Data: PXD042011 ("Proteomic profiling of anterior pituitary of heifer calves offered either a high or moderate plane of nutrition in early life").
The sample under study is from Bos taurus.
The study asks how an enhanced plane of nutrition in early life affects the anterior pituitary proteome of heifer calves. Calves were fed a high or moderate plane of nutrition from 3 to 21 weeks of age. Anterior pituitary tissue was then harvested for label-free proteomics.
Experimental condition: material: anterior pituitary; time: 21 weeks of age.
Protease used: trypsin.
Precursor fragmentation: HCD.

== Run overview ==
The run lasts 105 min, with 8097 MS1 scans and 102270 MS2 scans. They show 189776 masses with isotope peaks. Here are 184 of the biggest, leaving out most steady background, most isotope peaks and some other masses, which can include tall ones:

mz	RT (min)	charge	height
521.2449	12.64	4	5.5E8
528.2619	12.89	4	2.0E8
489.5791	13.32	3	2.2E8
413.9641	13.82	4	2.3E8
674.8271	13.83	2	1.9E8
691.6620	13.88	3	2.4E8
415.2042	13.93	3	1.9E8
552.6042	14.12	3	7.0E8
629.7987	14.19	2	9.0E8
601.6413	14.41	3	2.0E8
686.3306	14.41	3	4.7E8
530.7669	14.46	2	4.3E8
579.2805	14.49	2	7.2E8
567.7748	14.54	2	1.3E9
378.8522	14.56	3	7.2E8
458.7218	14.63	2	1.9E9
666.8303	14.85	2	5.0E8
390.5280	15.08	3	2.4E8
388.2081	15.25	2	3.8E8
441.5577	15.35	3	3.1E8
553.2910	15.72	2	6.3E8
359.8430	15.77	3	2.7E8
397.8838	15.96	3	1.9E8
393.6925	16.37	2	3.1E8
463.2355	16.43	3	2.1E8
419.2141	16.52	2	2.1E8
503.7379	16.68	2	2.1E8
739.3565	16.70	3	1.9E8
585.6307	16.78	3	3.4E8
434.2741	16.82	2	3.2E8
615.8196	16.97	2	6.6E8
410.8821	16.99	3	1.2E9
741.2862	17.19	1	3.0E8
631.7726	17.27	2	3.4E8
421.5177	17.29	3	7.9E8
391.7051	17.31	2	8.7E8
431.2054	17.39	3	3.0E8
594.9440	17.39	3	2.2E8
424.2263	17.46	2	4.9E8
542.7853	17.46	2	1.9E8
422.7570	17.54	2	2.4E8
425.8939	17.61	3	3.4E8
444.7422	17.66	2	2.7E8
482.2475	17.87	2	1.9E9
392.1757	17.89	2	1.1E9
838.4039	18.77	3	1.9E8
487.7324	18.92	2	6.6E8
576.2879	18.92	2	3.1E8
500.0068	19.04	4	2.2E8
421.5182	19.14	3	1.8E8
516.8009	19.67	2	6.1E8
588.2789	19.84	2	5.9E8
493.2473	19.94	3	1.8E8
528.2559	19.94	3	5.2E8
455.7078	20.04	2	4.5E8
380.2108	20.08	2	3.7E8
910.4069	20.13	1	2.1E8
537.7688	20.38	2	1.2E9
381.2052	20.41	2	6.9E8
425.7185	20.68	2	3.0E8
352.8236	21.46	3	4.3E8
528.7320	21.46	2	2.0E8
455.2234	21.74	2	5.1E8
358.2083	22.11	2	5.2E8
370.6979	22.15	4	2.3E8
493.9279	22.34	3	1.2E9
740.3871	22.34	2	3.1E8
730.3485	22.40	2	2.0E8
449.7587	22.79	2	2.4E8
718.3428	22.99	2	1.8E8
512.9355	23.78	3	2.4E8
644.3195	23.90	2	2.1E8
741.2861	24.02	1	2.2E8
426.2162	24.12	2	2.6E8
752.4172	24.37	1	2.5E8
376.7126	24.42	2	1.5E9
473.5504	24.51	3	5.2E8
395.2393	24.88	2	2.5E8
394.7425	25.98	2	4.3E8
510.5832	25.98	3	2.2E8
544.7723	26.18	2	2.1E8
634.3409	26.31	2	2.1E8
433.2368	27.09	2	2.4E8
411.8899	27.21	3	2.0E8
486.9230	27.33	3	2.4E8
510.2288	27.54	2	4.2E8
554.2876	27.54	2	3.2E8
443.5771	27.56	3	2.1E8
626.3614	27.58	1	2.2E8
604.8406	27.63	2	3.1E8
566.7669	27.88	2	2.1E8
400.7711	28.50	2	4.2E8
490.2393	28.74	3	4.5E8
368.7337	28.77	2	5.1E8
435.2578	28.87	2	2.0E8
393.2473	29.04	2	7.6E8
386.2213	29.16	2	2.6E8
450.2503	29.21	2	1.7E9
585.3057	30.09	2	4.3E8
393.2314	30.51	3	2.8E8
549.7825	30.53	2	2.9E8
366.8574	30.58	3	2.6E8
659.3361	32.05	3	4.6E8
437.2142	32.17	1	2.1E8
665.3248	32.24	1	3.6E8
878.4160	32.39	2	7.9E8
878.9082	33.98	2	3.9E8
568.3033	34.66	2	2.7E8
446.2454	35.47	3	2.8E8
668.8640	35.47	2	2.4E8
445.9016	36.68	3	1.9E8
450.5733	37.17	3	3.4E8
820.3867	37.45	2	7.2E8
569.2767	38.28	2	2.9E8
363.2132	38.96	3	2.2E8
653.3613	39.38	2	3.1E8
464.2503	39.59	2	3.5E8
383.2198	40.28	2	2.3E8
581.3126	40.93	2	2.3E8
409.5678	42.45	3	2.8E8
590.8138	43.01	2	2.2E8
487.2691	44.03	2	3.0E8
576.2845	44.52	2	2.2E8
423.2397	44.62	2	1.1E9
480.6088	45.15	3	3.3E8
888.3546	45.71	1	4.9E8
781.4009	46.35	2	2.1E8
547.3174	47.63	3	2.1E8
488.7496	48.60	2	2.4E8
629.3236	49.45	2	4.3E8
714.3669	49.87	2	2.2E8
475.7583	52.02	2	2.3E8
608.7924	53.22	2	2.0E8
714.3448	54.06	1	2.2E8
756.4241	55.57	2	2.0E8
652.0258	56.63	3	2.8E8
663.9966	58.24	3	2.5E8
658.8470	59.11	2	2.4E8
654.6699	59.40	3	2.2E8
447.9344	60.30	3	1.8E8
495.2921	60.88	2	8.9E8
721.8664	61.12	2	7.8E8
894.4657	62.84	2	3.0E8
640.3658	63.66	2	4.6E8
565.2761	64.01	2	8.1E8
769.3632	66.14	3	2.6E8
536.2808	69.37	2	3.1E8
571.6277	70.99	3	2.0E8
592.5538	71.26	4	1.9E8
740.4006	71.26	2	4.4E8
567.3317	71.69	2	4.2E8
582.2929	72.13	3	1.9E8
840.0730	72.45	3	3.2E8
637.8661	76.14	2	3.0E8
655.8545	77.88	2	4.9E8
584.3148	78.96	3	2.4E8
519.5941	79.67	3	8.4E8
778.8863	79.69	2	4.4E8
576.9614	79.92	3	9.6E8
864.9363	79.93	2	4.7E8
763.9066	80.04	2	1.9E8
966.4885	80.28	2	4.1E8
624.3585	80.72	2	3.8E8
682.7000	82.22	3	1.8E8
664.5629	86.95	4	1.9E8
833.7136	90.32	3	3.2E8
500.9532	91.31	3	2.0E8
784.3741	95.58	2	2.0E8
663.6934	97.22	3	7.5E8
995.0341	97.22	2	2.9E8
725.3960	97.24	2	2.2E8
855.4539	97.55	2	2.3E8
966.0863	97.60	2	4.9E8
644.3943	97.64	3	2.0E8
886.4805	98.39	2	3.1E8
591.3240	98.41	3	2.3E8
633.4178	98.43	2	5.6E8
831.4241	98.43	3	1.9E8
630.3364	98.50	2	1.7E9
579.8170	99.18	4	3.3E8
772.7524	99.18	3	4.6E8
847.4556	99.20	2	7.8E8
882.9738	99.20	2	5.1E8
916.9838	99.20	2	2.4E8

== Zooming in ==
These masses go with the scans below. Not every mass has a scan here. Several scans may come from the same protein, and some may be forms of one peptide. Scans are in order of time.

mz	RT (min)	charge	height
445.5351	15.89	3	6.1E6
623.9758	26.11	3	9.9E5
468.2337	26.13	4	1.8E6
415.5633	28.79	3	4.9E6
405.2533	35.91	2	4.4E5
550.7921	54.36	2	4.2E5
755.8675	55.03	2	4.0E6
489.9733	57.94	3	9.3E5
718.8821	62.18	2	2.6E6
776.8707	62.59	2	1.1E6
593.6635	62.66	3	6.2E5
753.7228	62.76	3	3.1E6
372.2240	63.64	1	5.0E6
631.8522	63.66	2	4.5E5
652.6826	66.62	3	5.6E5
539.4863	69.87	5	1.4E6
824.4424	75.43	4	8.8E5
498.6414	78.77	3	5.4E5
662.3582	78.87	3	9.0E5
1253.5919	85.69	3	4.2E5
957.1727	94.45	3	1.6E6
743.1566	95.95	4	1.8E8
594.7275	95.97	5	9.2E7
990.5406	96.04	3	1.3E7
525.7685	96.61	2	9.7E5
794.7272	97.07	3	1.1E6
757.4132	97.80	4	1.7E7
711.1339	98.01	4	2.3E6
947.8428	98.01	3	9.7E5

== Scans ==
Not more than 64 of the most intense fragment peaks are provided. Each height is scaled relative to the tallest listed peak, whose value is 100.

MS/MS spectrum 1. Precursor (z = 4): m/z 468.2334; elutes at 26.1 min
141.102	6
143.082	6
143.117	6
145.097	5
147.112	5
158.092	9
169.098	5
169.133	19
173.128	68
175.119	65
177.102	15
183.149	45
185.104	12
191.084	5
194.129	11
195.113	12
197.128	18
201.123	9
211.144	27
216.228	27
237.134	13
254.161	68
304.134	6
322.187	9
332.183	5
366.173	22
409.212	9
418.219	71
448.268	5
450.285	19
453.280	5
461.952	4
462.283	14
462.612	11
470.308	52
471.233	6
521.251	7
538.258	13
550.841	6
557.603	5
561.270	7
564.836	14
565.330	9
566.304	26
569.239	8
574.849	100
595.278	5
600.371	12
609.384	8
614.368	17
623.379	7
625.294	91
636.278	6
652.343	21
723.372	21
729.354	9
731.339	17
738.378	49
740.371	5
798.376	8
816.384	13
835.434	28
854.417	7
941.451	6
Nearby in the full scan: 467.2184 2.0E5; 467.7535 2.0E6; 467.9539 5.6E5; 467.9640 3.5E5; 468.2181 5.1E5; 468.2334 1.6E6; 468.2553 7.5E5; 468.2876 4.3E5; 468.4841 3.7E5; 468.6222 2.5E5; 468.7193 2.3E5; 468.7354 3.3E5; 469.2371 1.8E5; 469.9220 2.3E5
Candidate sequences:
1) SLERPTSSASMASDFRK [0.90]
Assigned peaks:
147.112: y1
450.285: y3
652.343: y5
723.372: y6
854.417: y7
941.451: y8
471.233: y8++
201.123: b2
566.304: b5-NH3
173.128: a2

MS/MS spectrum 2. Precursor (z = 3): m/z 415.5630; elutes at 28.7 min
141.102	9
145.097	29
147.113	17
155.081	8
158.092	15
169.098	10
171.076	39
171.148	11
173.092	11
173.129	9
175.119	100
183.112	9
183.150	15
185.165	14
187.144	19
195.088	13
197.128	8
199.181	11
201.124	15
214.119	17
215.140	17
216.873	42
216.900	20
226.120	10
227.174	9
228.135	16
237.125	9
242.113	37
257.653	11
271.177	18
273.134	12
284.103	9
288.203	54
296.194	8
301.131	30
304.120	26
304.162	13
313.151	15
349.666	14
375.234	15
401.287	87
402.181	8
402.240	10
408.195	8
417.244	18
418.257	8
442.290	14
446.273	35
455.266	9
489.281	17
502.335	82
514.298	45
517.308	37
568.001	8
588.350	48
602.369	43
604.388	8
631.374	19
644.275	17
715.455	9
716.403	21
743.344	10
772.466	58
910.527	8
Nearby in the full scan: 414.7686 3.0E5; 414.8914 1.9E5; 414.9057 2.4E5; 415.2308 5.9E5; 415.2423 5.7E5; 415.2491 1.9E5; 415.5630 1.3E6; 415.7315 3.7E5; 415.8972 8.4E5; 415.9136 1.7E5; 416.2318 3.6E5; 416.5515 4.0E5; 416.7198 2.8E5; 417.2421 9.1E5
Candidate sequences:
1) ATYHGNVTLLR [0.99]
Assigned peaks:
175.119: y1
288.203: y2
401.287: y3
502.335: y4
772.466: y7
455.266: y8++
173.092: b2
644.275: b6
743.344: b7
158.092: y1-NH3
271.177: y2-NH3
155.081: b2-H2O
145.097: a2

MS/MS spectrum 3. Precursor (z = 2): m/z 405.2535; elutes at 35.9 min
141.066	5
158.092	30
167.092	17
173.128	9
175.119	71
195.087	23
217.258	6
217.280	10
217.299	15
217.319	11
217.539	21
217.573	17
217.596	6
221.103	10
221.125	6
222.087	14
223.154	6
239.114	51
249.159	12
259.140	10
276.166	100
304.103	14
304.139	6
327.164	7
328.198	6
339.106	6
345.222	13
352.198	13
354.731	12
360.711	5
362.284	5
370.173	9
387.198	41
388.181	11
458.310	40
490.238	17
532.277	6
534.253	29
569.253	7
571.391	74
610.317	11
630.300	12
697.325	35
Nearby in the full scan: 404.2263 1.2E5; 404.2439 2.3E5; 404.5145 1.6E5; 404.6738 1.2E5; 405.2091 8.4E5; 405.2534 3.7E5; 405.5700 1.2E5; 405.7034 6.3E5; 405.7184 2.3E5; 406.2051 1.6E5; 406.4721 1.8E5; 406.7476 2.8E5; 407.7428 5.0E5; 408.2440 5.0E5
Candidate sequences:
1) THILGIR [0.99]
Assigned peaks:
175.119: y1
345.222: y3
458.310: y4
571.391: y5
354.731: y6++
239.114: b2
352.198: b3
158.092: y1-NH3
328.198: y3-NH3
221.103: b2-H2O

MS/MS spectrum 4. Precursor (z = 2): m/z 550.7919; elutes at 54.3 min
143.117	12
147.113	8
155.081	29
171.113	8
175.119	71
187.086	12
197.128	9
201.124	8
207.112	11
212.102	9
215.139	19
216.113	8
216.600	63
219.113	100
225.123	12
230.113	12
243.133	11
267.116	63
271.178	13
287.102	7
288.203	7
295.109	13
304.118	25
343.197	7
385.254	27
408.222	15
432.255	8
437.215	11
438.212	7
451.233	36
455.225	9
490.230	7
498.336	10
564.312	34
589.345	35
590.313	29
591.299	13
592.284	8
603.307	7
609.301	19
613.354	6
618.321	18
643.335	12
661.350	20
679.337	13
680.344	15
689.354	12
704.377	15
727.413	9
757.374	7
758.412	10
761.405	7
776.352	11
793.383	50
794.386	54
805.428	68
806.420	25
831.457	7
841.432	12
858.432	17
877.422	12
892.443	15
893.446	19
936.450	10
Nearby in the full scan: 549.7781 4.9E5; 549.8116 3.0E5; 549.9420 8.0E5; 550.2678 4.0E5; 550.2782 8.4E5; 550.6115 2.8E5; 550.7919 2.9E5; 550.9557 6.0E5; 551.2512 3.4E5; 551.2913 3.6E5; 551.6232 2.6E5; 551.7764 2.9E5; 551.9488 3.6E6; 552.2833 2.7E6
Candidate sequences:
1) EIMNDIPIR [0.99]
Assigned peaks:
175.119: y1
288.203: y2
385.254: y3
498.336: y4
727.413: y6
243.133: b2
271.178: y2-NH3
225.123: b2-H2O
215.139: a2

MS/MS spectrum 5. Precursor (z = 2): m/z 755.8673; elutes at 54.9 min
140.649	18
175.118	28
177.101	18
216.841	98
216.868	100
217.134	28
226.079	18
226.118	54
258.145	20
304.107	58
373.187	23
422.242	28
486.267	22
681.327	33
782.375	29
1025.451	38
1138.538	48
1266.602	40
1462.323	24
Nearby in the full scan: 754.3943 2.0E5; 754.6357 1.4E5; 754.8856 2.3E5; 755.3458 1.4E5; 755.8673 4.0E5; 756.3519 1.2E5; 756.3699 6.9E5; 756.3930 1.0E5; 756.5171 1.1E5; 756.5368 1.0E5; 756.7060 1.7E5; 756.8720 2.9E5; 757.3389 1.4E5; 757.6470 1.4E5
Candidate sequences:
1) FPQLNETSFANSR [0.99]
Assigned peaks:
175.118: y1
681.327: y6
782.375: y7
1025.451: y9
1138.538: y10
1266.602: y11
373.187: b3
486.267: b4
217.134: a2
226.118: internal PQ

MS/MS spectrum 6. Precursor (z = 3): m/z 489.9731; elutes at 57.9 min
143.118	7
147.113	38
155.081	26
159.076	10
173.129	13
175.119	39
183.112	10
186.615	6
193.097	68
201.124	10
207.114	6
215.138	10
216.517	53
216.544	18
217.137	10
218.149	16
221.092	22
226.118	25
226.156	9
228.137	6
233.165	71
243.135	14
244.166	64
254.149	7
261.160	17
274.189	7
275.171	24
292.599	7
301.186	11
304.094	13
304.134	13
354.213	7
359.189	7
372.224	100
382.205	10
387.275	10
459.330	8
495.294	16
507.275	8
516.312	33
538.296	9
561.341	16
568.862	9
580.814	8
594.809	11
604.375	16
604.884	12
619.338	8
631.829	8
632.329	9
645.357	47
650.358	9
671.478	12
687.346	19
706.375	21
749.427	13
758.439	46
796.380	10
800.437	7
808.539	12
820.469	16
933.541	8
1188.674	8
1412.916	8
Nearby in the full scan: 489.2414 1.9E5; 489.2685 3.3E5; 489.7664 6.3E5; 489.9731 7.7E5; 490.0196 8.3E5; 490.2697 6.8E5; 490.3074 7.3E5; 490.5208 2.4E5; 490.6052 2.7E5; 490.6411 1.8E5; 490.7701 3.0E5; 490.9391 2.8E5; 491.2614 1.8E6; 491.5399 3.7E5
Candidate sequences:
1) LFAGASLHLVALKK [0.90]
Assigned peaks:
147.113: y1
459.330: y4
671.478: y6
808.539: y7
568.862: y11++
604.375: y12++
261.160: b2
233.165: a2

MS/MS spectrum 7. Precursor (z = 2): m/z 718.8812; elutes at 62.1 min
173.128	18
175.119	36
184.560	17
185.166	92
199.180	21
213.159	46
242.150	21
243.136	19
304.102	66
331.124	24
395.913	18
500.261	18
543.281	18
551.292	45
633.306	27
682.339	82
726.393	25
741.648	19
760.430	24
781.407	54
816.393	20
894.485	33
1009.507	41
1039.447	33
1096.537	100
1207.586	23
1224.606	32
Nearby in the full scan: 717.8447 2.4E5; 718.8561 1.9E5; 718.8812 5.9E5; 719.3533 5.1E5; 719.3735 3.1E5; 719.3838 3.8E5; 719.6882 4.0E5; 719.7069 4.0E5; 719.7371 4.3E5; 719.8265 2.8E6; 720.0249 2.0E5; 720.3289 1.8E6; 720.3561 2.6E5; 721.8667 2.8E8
Candidate sequences:
1) VLQSDLVMNVYR [0.99]
Assigned peaks:
175.119: y1
551.292: y4
682.339: y5
781.407: y6
894.485: y7
1009.507: y8
1096.537: y9
1224.606: y10
213.159: b2
543.281: b5
1207.586: y10-NH3
185.166: a2
242.150: internal LQ
331.124: internal QSD

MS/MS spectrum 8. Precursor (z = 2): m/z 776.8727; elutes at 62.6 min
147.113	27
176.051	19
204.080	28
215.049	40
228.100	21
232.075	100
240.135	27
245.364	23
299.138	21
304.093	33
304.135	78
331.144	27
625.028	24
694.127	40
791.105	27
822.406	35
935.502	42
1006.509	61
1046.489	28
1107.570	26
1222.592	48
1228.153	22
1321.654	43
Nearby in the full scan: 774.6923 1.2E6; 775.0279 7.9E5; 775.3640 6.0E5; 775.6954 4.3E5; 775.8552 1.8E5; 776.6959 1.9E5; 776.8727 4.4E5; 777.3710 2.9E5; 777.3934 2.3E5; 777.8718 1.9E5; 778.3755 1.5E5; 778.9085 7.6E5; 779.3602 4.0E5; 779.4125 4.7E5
Candidate sequences:
1) AC(cam)VDTALENMTSLK [0.99]
Assigned peaks:
147.113: y1
822.406: y7
935.502: y8
1006.509: y9
1107.570: y10
1222.592: y11
1321.654: y12
232.075: b2
331.144: b3
204.080: a2

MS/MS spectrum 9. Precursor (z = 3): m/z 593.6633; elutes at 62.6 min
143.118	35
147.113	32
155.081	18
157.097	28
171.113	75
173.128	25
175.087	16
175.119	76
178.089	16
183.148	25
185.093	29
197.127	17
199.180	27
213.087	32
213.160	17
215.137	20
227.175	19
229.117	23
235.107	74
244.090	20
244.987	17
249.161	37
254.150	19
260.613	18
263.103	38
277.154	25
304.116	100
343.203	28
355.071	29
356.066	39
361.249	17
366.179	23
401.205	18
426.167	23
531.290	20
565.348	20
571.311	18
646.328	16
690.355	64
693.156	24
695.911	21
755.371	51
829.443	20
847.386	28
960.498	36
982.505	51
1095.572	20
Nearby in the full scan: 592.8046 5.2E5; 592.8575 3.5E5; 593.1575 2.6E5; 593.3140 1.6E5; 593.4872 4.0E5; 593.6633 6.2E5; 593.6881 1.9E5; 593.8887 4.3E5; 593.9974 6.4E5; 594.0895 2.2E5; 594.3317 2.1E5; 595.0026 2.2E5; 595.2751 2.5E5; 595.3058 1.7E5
Candidate sequences:
1) VAATVELIVQSHAGLDR [0.99]
Assigned peaks:
175.119: y1
531.290: y5
755.371: y7
982.505: y9
171.113: b2
343.203: b4
571.311: b6
143.118: a2
401.205: internal ATVE

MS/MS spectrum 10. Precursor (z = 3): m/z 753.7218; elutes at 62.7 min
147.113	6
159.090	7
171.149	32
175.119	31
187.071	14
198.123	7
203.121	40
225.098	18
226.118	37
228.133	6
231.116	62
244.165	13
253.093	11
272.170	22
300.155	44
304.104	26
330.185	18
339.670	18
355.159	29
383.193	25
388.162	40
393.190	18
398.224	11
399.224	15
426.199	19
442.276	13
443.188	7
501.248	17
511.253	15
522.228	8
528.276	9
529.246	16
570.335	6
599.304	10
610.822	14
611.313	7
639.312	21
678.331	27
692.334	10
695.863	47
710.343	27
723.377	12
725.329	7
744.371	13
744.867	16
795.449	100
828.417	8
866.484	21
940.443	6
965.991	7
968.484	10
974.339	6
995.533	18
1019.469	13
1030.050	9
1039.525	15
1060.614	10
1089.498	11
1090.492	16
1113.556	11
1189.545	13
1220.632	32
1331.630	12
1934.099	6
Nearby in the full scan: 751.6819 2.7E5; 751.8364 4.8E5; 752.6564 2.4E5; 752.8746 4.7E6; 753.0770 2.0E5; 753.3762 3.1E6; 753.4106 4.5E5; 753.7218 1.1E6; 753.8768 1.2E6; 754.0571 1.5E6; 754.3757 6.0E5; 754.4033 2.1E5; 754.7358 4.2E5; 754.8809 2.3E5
Candidate sequences:
1) MVVPGLDGAQAPQEAPQQGLPR [0.99]
Assigned peaks:
175.119: y1
272.170: y2
442.276: y4
570.335: y5
795.449: y7
398.224: y7++
866.484: y8
995.533: y9
1220.632: y11
610.822: y11++
231.116: b2
330.185: b3
968.484: b10
1039.525: b11
203.121: a2
355.159: internal PQE
383.193: internal PGLD
426.199: internal APQE
511.253: internal PGLDGA
Likely interfering peptide: DAIVAELDREMSR, 2+, precursor 752.87. Ions: b2 187.071, b3 300.155, y3 393.190, b4 399.224, b6 599.304, y5 678.331

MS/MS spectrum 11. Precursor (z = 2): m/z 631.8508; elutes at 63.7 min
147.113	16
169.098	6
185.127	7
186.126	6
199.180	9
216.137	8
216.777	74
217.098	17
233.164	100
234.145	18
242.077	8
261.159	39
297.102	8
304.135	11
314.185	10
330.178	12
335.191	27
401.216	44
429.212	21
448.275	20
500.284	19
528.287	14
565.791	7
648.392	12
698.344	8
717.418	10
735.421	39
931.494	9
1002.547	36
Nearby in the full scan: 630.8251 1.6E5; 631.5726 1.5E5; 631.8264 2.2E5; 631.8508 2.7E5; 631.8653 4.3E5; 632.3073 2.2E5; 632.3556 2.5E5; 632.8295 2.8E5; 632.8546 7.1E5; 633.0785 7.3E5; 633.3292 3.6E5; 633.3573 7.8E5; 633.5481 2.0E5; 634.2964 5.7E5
Candidate sequences:
1) FLAN(-nh3)VSTVLTSK [0.75]
Assigned peaks:
147.113: y1
234.145: y2
335.191: y3
448.275: y4
648.392: y6
735.421: y7
931.494: y9
1002.547: y10
261.159: b2
429.212: b4
528.287: b5
216.137: y2-H2O
717.418: y7-H2O
314.185: b3-H2O
698.344: b7-H2O
233.164: a2
401.216: a4
500.284: a5
185.127: internal LA

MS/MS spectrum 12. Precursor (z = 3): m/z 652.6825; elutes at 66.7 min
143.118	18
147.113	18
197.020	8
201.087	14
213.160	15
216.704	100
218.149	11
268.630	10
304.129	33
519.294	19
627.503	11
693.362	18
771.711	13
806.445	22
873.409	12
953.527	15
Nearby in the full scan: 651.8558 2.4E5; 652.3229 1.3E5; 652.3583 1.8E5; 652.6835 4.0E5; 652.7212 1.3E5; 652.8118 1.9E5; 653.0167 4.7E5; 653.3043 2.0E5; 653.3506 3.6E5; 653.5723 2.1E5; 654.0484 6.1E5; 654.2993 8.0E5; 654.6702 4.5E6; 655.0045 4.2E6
Candidate sequences:
1) AVHNTAVLFLQNEPGFAK [0.90]
Assigned peaks:
147.113: y1
218.149: y2
519.294: y5
693.362: b7
806.445: b8
953.527: b9
873.409: y8-NH3
143.118: a2

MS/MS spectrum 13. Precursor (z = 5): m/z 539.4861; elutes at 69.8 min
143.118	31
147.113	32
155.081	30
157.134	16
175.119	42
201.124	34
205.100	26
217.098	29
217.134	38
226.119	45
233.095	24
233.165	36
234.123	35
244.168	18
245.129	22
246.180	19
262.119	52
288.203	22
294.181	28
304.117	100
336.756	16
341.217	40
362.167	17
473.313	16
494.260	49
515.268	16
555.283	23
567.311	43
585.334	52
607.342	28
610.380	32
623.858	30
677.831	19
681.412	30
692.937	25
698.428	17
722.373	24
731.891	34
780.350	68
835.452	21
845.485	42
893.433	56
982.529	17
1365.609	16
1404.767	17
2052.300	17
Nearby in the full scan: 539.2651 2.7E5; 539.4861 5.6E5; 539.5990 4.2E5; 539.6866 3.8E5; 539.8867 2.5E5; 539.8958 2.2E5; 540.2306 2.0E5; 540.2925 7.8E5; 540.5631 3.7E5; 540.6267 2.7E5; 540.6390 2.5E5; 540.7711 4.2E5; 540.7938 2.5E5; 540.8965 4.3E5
Candidate sequences:
1) AVEHLDDLPGALSELSDLHAHK(cam)LR [0.30]
2) AVEHLDDLPGALSELSDLHAH(cam)KLR [0.10]
The site of the modification is ambiguous.
Assigned peaks for the first candidate:
175.119: y1
288.203: y2
473.313: y3
610.380: y4
681.412: y5
341.217: y5++
567.311: y9++
623.858: y10++
731.891: y12++
780.350: b7
893.433: b8
143.118: a2
226.119: internal PGA

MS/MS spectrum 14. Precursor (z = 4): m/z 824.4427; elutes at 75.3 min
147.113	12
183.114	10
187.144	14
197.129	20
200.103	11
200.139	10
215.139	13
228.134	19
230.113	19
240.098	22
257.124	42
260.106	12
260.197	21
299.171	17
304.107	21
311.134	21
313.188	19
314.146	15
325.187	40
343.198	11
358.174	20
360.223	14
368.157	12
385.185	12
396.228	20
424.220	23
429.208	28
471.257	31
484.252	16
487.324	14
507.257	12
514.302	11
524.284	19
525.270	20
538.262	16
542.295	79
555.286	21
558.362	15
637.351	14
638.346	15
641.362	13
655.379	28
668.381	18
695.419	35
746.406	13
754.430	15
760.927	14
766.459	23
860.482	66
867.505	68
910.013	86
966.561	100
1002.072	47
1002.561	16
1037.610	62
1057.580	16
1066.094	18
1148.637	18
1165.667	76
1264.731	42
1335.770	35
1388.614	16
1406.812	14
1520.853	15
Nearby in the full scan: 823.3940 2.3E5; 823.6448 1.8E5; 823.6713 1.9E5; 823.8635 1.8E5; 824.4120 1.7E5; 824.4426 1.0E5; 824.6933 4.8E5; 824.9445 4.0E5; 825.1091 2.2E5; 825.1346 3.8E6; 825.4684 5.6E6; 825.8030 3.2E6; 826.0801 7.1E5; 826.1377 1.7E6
Candidate sequences:
1) LNSVQSSERPLFLVHPIEGSTTVFHSLATK [0.60]
Assigned peaks:
147.113: y1
860.482: y23+++
228.134: b2
542.295: b5
396.228: b4-H2O
524.284: b5-H2O
525.270: b5-NH3
200.139: a2
514.302: a5
Likely interfering peptide: ITQQAIVAQNAAVQAVTAHANILK, 3+, precursor 825.13. Ions: b2 215.139, y2 260.197, b3 343.198, b4 471.257, y4 487.324, y5 558.362, b6 655.379, y6 695.419, y7 766.459, y8 867.505, y10 1037.610, y11 1165.667, y12 1264.731, y13 1335.770, y14 1406.812, y15 1520.853

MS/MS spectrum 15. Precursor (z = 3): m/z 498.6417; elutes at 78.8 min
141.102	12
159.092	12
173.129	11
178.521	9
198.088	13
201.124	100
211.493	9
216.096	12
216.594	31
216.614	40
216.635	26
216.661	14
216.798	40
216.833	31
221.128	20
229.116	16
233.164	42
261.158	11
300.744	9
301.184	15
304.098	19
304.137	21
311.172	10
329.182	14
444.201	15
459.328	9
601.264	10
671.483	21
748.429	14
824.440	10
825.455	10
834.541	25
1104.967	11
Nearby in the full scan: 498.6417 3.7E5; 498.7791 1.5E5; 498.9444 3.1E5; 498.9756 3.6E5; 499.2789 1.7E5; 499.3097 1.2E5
Candidate sequences:
1) LFAGASLYLVALKK [0.90]
Assigned peaks:
459.328: y4
671.483: y6
834.541: y7
261.158: b2
233.164: a2

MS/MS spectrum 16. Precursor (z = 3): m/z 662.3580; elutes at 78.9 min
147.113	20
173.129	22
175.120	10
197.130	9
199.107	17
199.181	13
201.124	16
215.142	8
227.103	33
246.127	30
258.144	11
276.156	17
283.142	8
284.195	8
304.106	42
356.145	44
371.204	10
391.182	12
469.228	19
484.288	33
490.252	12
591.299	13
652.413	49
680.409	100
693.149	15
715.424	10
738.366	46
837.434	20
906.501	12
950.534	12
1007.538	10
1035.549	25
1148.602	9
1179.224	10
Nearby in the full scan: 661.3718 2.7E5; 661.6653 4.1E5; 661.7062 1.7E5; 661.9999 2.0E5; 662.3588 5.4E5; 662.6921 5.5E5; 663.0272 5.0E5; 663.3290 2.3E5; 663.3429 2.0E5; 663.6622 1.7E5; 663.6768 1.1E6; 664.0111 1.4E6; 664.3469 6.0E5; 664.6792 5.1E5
Candidate sequences:
1) VRDIPVPEELVFTVDEK [0.99]
Assigned peaks:
147.113: y1
276.156: y2
391.182: y3
490.252: y4
591.299: y5
738.366: y6
837.434: y7
371.204: b3
484.288: b4
680.409: b6
906.501: b8
1035.549: b9
258.144: y2-H2O
652.413: a6
173.129: internal TV-CO
197.130: internal PV
199.107: internal PE-CO
201.124: internal TV
227.103: internal PE
356.145: internal PEE
469.228: internal PEEL

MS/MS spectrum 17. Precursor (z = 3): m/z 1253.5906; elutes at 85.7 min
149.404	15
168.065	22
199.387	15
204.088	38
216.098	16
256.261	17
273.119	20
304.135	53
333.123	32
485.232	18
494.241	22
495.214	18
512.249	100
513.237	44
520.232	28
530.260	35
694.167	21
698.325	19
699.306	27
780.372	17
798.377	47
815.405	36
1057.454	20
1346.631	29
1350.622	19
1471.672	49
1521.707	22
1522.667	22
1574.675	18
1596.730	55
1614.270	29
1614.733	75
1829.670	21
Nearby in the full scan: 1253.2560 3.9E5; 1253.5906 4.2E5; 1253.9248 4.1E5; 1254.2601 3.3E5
Candidate sequences:
1) GTNTGVWVGVSGSEASEALSRDPETLVGYSMVGC(cam)QR picked at isotope +2 [0.60]
Assigned peaks:
520.232: y4
1057.454: y9
1596.730: y14
1471.672: y28++
1614.270: y30++
273.119: b3
530.260: b6
815.405: b8
512.249: b6-H2O
513.237: b6-NH3
698.325: b7-H2O
699.306: b7-NH3
798.377: b8-NH3
216.098: internal TN

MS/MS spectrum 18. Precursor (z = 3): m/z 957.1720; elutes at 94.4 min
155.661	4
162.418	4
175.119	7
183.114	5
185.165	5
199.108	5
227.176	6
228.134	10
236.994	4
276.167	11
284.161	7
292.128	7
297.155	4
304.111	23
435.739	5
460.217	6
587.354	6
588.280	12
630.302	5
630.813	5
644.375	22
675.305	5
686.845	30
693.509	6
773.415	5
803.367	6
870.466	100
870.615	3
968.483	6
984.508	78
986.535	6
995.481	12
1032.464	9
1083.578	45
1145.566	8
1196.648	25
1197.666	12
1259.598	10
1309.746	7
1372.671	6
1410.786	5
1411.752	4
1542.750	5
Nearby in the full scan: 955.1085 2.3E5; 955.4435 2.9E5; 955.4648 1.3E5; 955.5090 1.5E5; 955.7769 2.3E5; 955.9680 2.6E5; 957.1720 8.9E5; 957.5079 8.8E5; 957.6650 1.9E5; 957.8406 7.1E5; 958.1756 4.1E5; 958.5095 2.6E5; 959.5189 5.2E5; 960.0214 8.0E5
Candidate sequences:
1) FGSPAQSQTQLNLSTLLVNPEGPTLTR [0.99]
Assigned peaks:
175.119: y1
276.167: y2
587.354: y5
644.375: y6
773.415: y7
870.466: y8
435.739: y8++
984.508: y9
1083.578: y10
1196.648: y11
1309.746: y12
1410.786: y13
292.128: b3
460.217: b5
588.280: b6
675.305: b7
803.367: b8
1032.464: b10
1145.566: b11
1259.598: b12
1372.671: b13
1542.750: b15-H2O
199.108: internal PT
227.176: internal LL
228.134: internal LN
297.155: internal PAQ

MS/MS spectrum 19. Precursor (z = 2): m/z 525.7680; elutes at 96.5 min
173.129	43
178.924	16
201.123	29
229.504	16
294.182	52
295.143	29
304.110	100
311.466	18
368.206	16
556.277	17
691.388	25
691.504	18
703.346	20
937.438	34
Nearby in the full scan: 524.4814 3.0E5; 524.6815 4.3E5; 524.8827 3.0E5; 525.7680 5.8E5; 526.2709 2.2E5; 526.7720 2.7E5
Candidate sequences:
1) LSFFFDFK [0.99]
Assigned peaks:
294.182: y2
556.277: y4
703.346: y5
937.438: y7
201.123: b2
173.129: a2
295.143: internal FF

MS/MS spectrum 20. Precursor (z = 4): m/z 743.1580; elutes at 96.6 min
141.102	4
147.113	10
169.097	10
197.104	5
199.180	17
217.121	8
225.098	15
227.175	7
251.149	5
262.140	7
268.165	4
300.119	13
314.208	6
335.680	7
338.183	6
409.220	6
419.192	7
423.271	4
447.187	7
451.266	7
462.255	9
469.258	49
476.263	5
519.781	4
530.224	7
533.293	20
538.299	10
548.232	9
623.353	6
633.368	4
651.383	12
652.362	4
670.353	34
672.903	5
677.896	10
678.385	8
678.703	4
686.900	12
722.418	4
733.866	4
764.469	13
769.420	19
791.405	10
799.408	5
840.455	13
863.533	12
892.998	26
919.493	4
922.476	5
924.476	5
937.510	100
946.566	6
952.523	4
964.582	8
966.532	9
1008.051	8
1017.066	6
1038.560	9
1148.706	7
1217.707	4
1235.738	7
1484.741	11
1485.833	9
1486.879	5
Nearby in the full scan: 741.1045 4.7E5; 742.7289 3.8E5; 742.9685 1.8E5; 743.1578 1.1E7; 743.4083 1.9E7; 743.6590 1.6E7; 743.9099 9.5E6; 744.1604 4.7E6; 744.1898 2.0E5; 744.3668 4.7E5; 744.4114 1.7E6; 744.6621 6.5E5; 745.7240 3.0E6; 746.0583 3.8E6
Candidate sequences:
1) LLSHSLLVTLASHLPSDFTPAVHASLDK [0.99]
Assigned peaks:
147.113: y1
262.140: y2
462.255: y4
533.293: y5
670.353: y6
335.680: y6++
769.420: y7
840.455: y8
937.510: y9
469.258: y9++
1038.560: y10
519.781: y10++
1484.741: y14
799.408: y15++
227.175: b2
314.208: b3
451.266: b4
538.299: b5
651.383: b6
764.469: b7
863.533: b8
964.582: b9
1148.706: b11
1235.738: b12
686.900: b13++
892.998: b17++
966.532: b18++
1017.066: b19++
919.493: y9-H2O
733.866: y14-H2O++
633.368: b6-H2O
423.271: b8-H2O++
946.566: b9-H2O
677.896: b13-H2O++
1008.051: b19-H2O++
199.180: a2
141.102: internal PA-CO
169.097: internal PA
197.104: internal SH-CO
225.098: internal SH
251.149: internal HL
268.165: internal PAV
300.119: internal PSD
338.183: internal LSH
409.220: internal LASH
447.187: internal PSDF
476.263: internal PAVHA
548.232: internal PSDFT

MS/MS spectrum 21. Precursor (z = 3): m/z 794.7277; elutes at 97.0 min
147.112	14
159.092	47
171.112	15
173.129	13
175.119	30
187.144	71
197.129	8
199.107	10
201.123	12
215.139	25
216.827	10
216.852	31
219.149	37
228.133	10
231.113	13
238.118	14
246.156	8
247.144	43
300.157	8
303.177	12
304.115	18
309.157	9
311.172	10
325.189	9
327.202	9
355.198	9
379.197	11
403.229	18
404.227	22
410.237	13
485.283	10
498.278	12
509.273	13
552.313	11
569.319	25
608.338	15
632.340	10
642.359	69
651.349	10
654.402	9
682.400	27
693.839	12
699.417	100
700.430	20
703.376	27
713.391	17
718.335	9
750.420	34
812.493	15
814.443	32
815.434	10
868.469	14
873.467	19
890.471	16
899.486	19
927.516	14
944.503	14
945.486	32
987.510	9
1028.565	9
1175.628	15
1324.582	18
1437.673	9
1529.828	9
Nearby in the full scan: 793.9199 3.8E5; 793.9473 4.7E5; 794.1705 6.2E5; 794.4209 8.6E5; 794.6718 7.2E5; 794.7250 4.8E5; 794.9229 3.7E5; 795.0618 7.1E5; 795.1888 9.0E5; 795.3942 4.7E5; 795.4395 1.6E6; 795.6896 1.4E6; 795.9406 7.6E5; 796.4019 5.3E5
Candidate sequences:
1) VFVFDVMHEGYLMTAPEIQR [0.90]
Assigned peaks:
175.119: y1
303.177: y2
642.359: y5
713.391: y6
814.443: y7
945.486: y8
247.144: b2
1324.582: b11
1437.673: b12
219.149: a2

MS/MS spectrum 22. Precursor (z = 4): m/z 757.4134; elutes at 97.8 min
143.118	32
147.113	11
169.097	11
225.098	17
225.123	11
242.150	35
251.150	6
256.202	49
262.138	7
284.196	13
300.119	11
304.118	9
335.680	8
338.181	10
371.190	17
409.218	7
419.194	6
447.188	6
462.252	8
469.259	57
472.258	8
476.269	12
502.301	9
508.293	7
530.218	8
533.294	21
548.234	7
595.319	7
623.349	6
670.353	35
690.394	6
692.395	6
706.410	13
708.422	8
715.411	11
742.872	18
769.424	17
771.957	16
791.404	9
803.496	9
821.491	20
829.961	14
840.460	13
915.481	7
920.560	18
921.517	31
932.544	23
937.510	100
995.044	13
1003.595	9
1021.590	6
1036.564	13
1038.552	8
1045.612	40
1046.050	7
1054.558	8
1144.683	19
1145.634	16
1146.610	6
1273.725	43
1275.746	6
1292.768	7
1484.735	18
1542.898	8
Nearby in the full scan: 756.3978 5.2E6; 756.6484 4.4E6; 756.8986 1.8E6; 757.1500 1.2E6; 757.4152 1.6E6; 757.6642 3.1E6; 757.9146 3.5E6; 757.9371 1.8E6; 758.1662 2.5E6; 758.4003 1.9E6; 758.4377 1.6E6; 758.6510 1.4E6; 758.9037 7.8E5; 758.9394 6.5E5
Relative to scan 20, this peptide measures about 57.02 Da heavier. Recurring here: that scan's y6, y6++, y7, y8, y9, y9++, y10 and y14. Shifted by that mass: that scan's b2 to 284.196, b4 to 508.293, b5 to 595.319, b7 to 821.491, b8 to 920.560.
Candidate sequences:
1) (cam)-LLSHSLLVTLASHLPSDFTPAVHASLDK [0.70]
Assigned peaks:
147.113: y1
262.138: y2
462.252: y4
533.294: y5
670.353: y6
335.680: y6++
769.424: y7
840.460: y8
937.510: y9
469.259: y9++
1038.552: y10
1484.735: y14
742.872: y14++
284.196: b2
508.293: b4
595.319: b5
821.491: b7
920.560: b8
1021.590: b9
1292.768: b12
715.411: b13++
1542.898: b14
771.957: b14++
921.517: b17++
995.044: b18++
690.394: b6-H2O
1003.595: b9-H2O
502.301: b9-H2O++
706.410: b13-H2O++
1036.564: b19-H2O++
143.118: a1
256.202: a2
169.097: internal PA
225.098: internal SH
251.150: internal HL
300.119: internal PSD
338.181: internal LSH
409.218: internal LASH
447.188: internal PSDF
548.234: internal PSDFT

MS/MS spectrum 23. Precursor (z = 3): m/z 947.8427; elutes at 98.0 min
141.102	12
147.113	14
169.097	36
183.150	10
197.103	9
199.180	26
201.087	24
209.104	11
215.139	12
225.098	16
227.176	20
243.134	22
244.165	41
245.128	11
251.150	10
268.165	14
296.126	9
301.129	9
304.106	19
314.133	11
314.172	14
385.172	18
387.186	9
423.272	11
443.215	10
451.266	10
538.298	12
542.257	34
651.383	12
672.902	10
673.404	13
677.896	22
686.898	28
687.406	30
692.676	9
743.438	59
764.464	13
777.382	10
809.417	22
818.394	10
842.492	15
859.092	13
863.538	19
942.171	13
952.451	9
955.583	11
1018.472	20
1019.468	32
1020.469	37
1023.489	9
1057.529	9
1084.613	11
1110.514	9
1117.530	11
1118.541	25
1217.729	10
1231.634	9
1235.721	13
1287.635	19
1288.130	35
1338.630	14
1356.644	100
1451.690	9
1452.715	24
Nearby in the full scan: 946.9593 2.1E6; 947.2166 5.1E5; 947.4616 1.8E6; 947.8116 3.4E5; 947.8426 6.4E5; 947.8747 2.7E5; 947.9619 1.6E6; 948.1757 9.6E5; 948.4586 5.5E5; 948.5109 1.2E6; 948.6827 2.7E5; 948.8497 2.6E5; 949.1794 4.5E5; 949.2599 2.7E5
Relative to scan 20, this peptide measures about 128.10 Da lighter. The peaks in common include that scan's b2, b4, b5, b6, b7, b8, b12 and b13++. Moved by the same mass: scan 20's y6 to 542.257 (y5 here), y9 to 809.417 (y8 here), y14 to 1356.644 (y13 here).
Candidate sequences:
1) LLSHSLLVTLASHLPSDFTPAVHASLD [0.90]
Assigned peaks:
542.257: y5
809.417: y8
1057.529: y10
1356.644: y13
227.176: b2
451.266: b4
538.298: b5
651.383: b6
764.464: b7
863.538: b8
1235.721: b12
686.898: b13++
743.438: b14++
387.186: y4-H2O
1338.630: y13-H2O
423.272: b8-H2O++
1217.729: b12-H2O
677.896: b13-H2O++
199.180: a2
942.171: prec-NH3+++
268.165: internal PAV
687.406: b13++ isotope

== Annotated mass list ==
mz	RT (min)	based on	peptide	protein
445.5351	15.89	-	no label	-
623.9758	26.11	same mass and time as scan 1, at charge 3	SLERPTSSASMASDFRK	SORBS2
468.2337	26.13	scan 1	SLERPTSSASMASDFRK	SORBS2
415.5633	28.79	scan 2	ATYHGNVTLLR	FASN
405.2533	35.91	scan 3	THILGIR	FASN
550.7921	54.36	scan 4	EIMNDIPIR	PCIF1
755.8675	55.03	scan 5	FPQLNETSFANSR	FASN
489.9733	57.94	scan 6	LFAGASLHLVALKK	FASN
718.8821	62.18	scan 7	VLQSDLVMNVYR	FASN
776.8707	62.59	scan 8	AC(cam)VDTALENMTSLK	a variant or close relative of FASN
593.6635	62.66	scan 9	VAATVELIVQSHAGLDR	FASN
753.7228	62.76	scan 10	MVVPGLDGAQAPQEAPQQGLPR	FASN
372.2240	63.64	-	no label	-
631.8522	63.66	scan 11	FLAN(-nh3)VSTVLTSK (uncertain)	HBA (or a close relative), if the peptide is right
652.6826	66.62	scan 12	AVHNTAVLFLQNEPGFAK	PCIF1
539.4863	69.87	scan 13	AVEHLDDLPGALSELSDLHAHK(cam)LR (only a guess)	HBA (or a close relative), if the peptide is right
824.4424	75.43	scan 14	LNSVQSSERPLFLVHPIEGSTTVFHSLATK (uncertain)	FASN, if the peptide is right
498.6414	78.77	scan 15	LFAGASLYLVALKK	a variant or close relative of FASN
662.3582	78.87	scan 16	VRDIPVPEELVFTVDEK	CROT
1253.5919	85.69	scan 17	GTNTGVWVGVSGSEASEALSRDPETLVGYSMVGC(cam)QR picked at isotope +2 (uncertain)	FASN, if the peptide is right
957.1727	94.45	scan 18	FGSPAQSQTQLNLSTLLVNPEGPTLTR	a variant or close relative of FASN
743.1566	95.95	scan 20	LLSHSLLVTLASHLPSDFTPAVHASLDK	HBA (or a close relative)
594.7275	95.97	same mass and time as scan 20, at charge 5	LLSHSLLVTLASHLPSDFTPAVHASLDK	HBA (or a close relative)
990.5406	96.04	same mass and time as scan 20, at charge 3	LLSHSLLVTLASHLPSDFTPAVHASLDK	HBA (or a close relative)
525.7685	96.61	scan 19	LSFFFDFK	FASN
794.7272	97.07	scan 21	VFVFDVMHEGYLMTAPEIQR	CROT
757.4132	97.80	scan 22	(cam)-LLSHSLLVTLASHLPSDFTPAVHASLDK (uncertain)	HBA (or a close relative), if the peptide is right
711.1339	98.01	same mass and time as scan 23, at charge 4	LLSHSLLVTLASHLPSDFTPAVHASLD	HBA (or a close relative)
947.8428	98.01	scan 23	LLSHSLLVTLASHLPSDFTPAVHASLD	HBA (or a close relative)

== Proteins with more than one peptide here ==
- Scans 2, 3, 5, 6, 7, 8, 9, 10, 15, 18 and 19: 11 peptides of Fatty acid synthase (FASN, Q71SP7) or of its close relatives. Scans 14 and 17 may belong here too.
- Scans 4 and 12: 2 peptides of mRNA (2'-O-methyladenosine-N(6)-)-methyltransferase (PCIF1, F1MJ19). These scans cover residues 266-274 and 635-652 of its 702 residues.
- Scans 16 and 21: 2 peptides of Peroxisomal carnitine O-octanoyltransferase (CROT, O19094). These scans cover residues 200-219 and 359-375 of its 612 residues.
- Scans 20 and 23: 2 peptides of Hemoglobin subunit alpha (HBA, P01966). These scans cover residues 101-128 of its 142 residues. Scans 11, 13 and 22 may belong here too.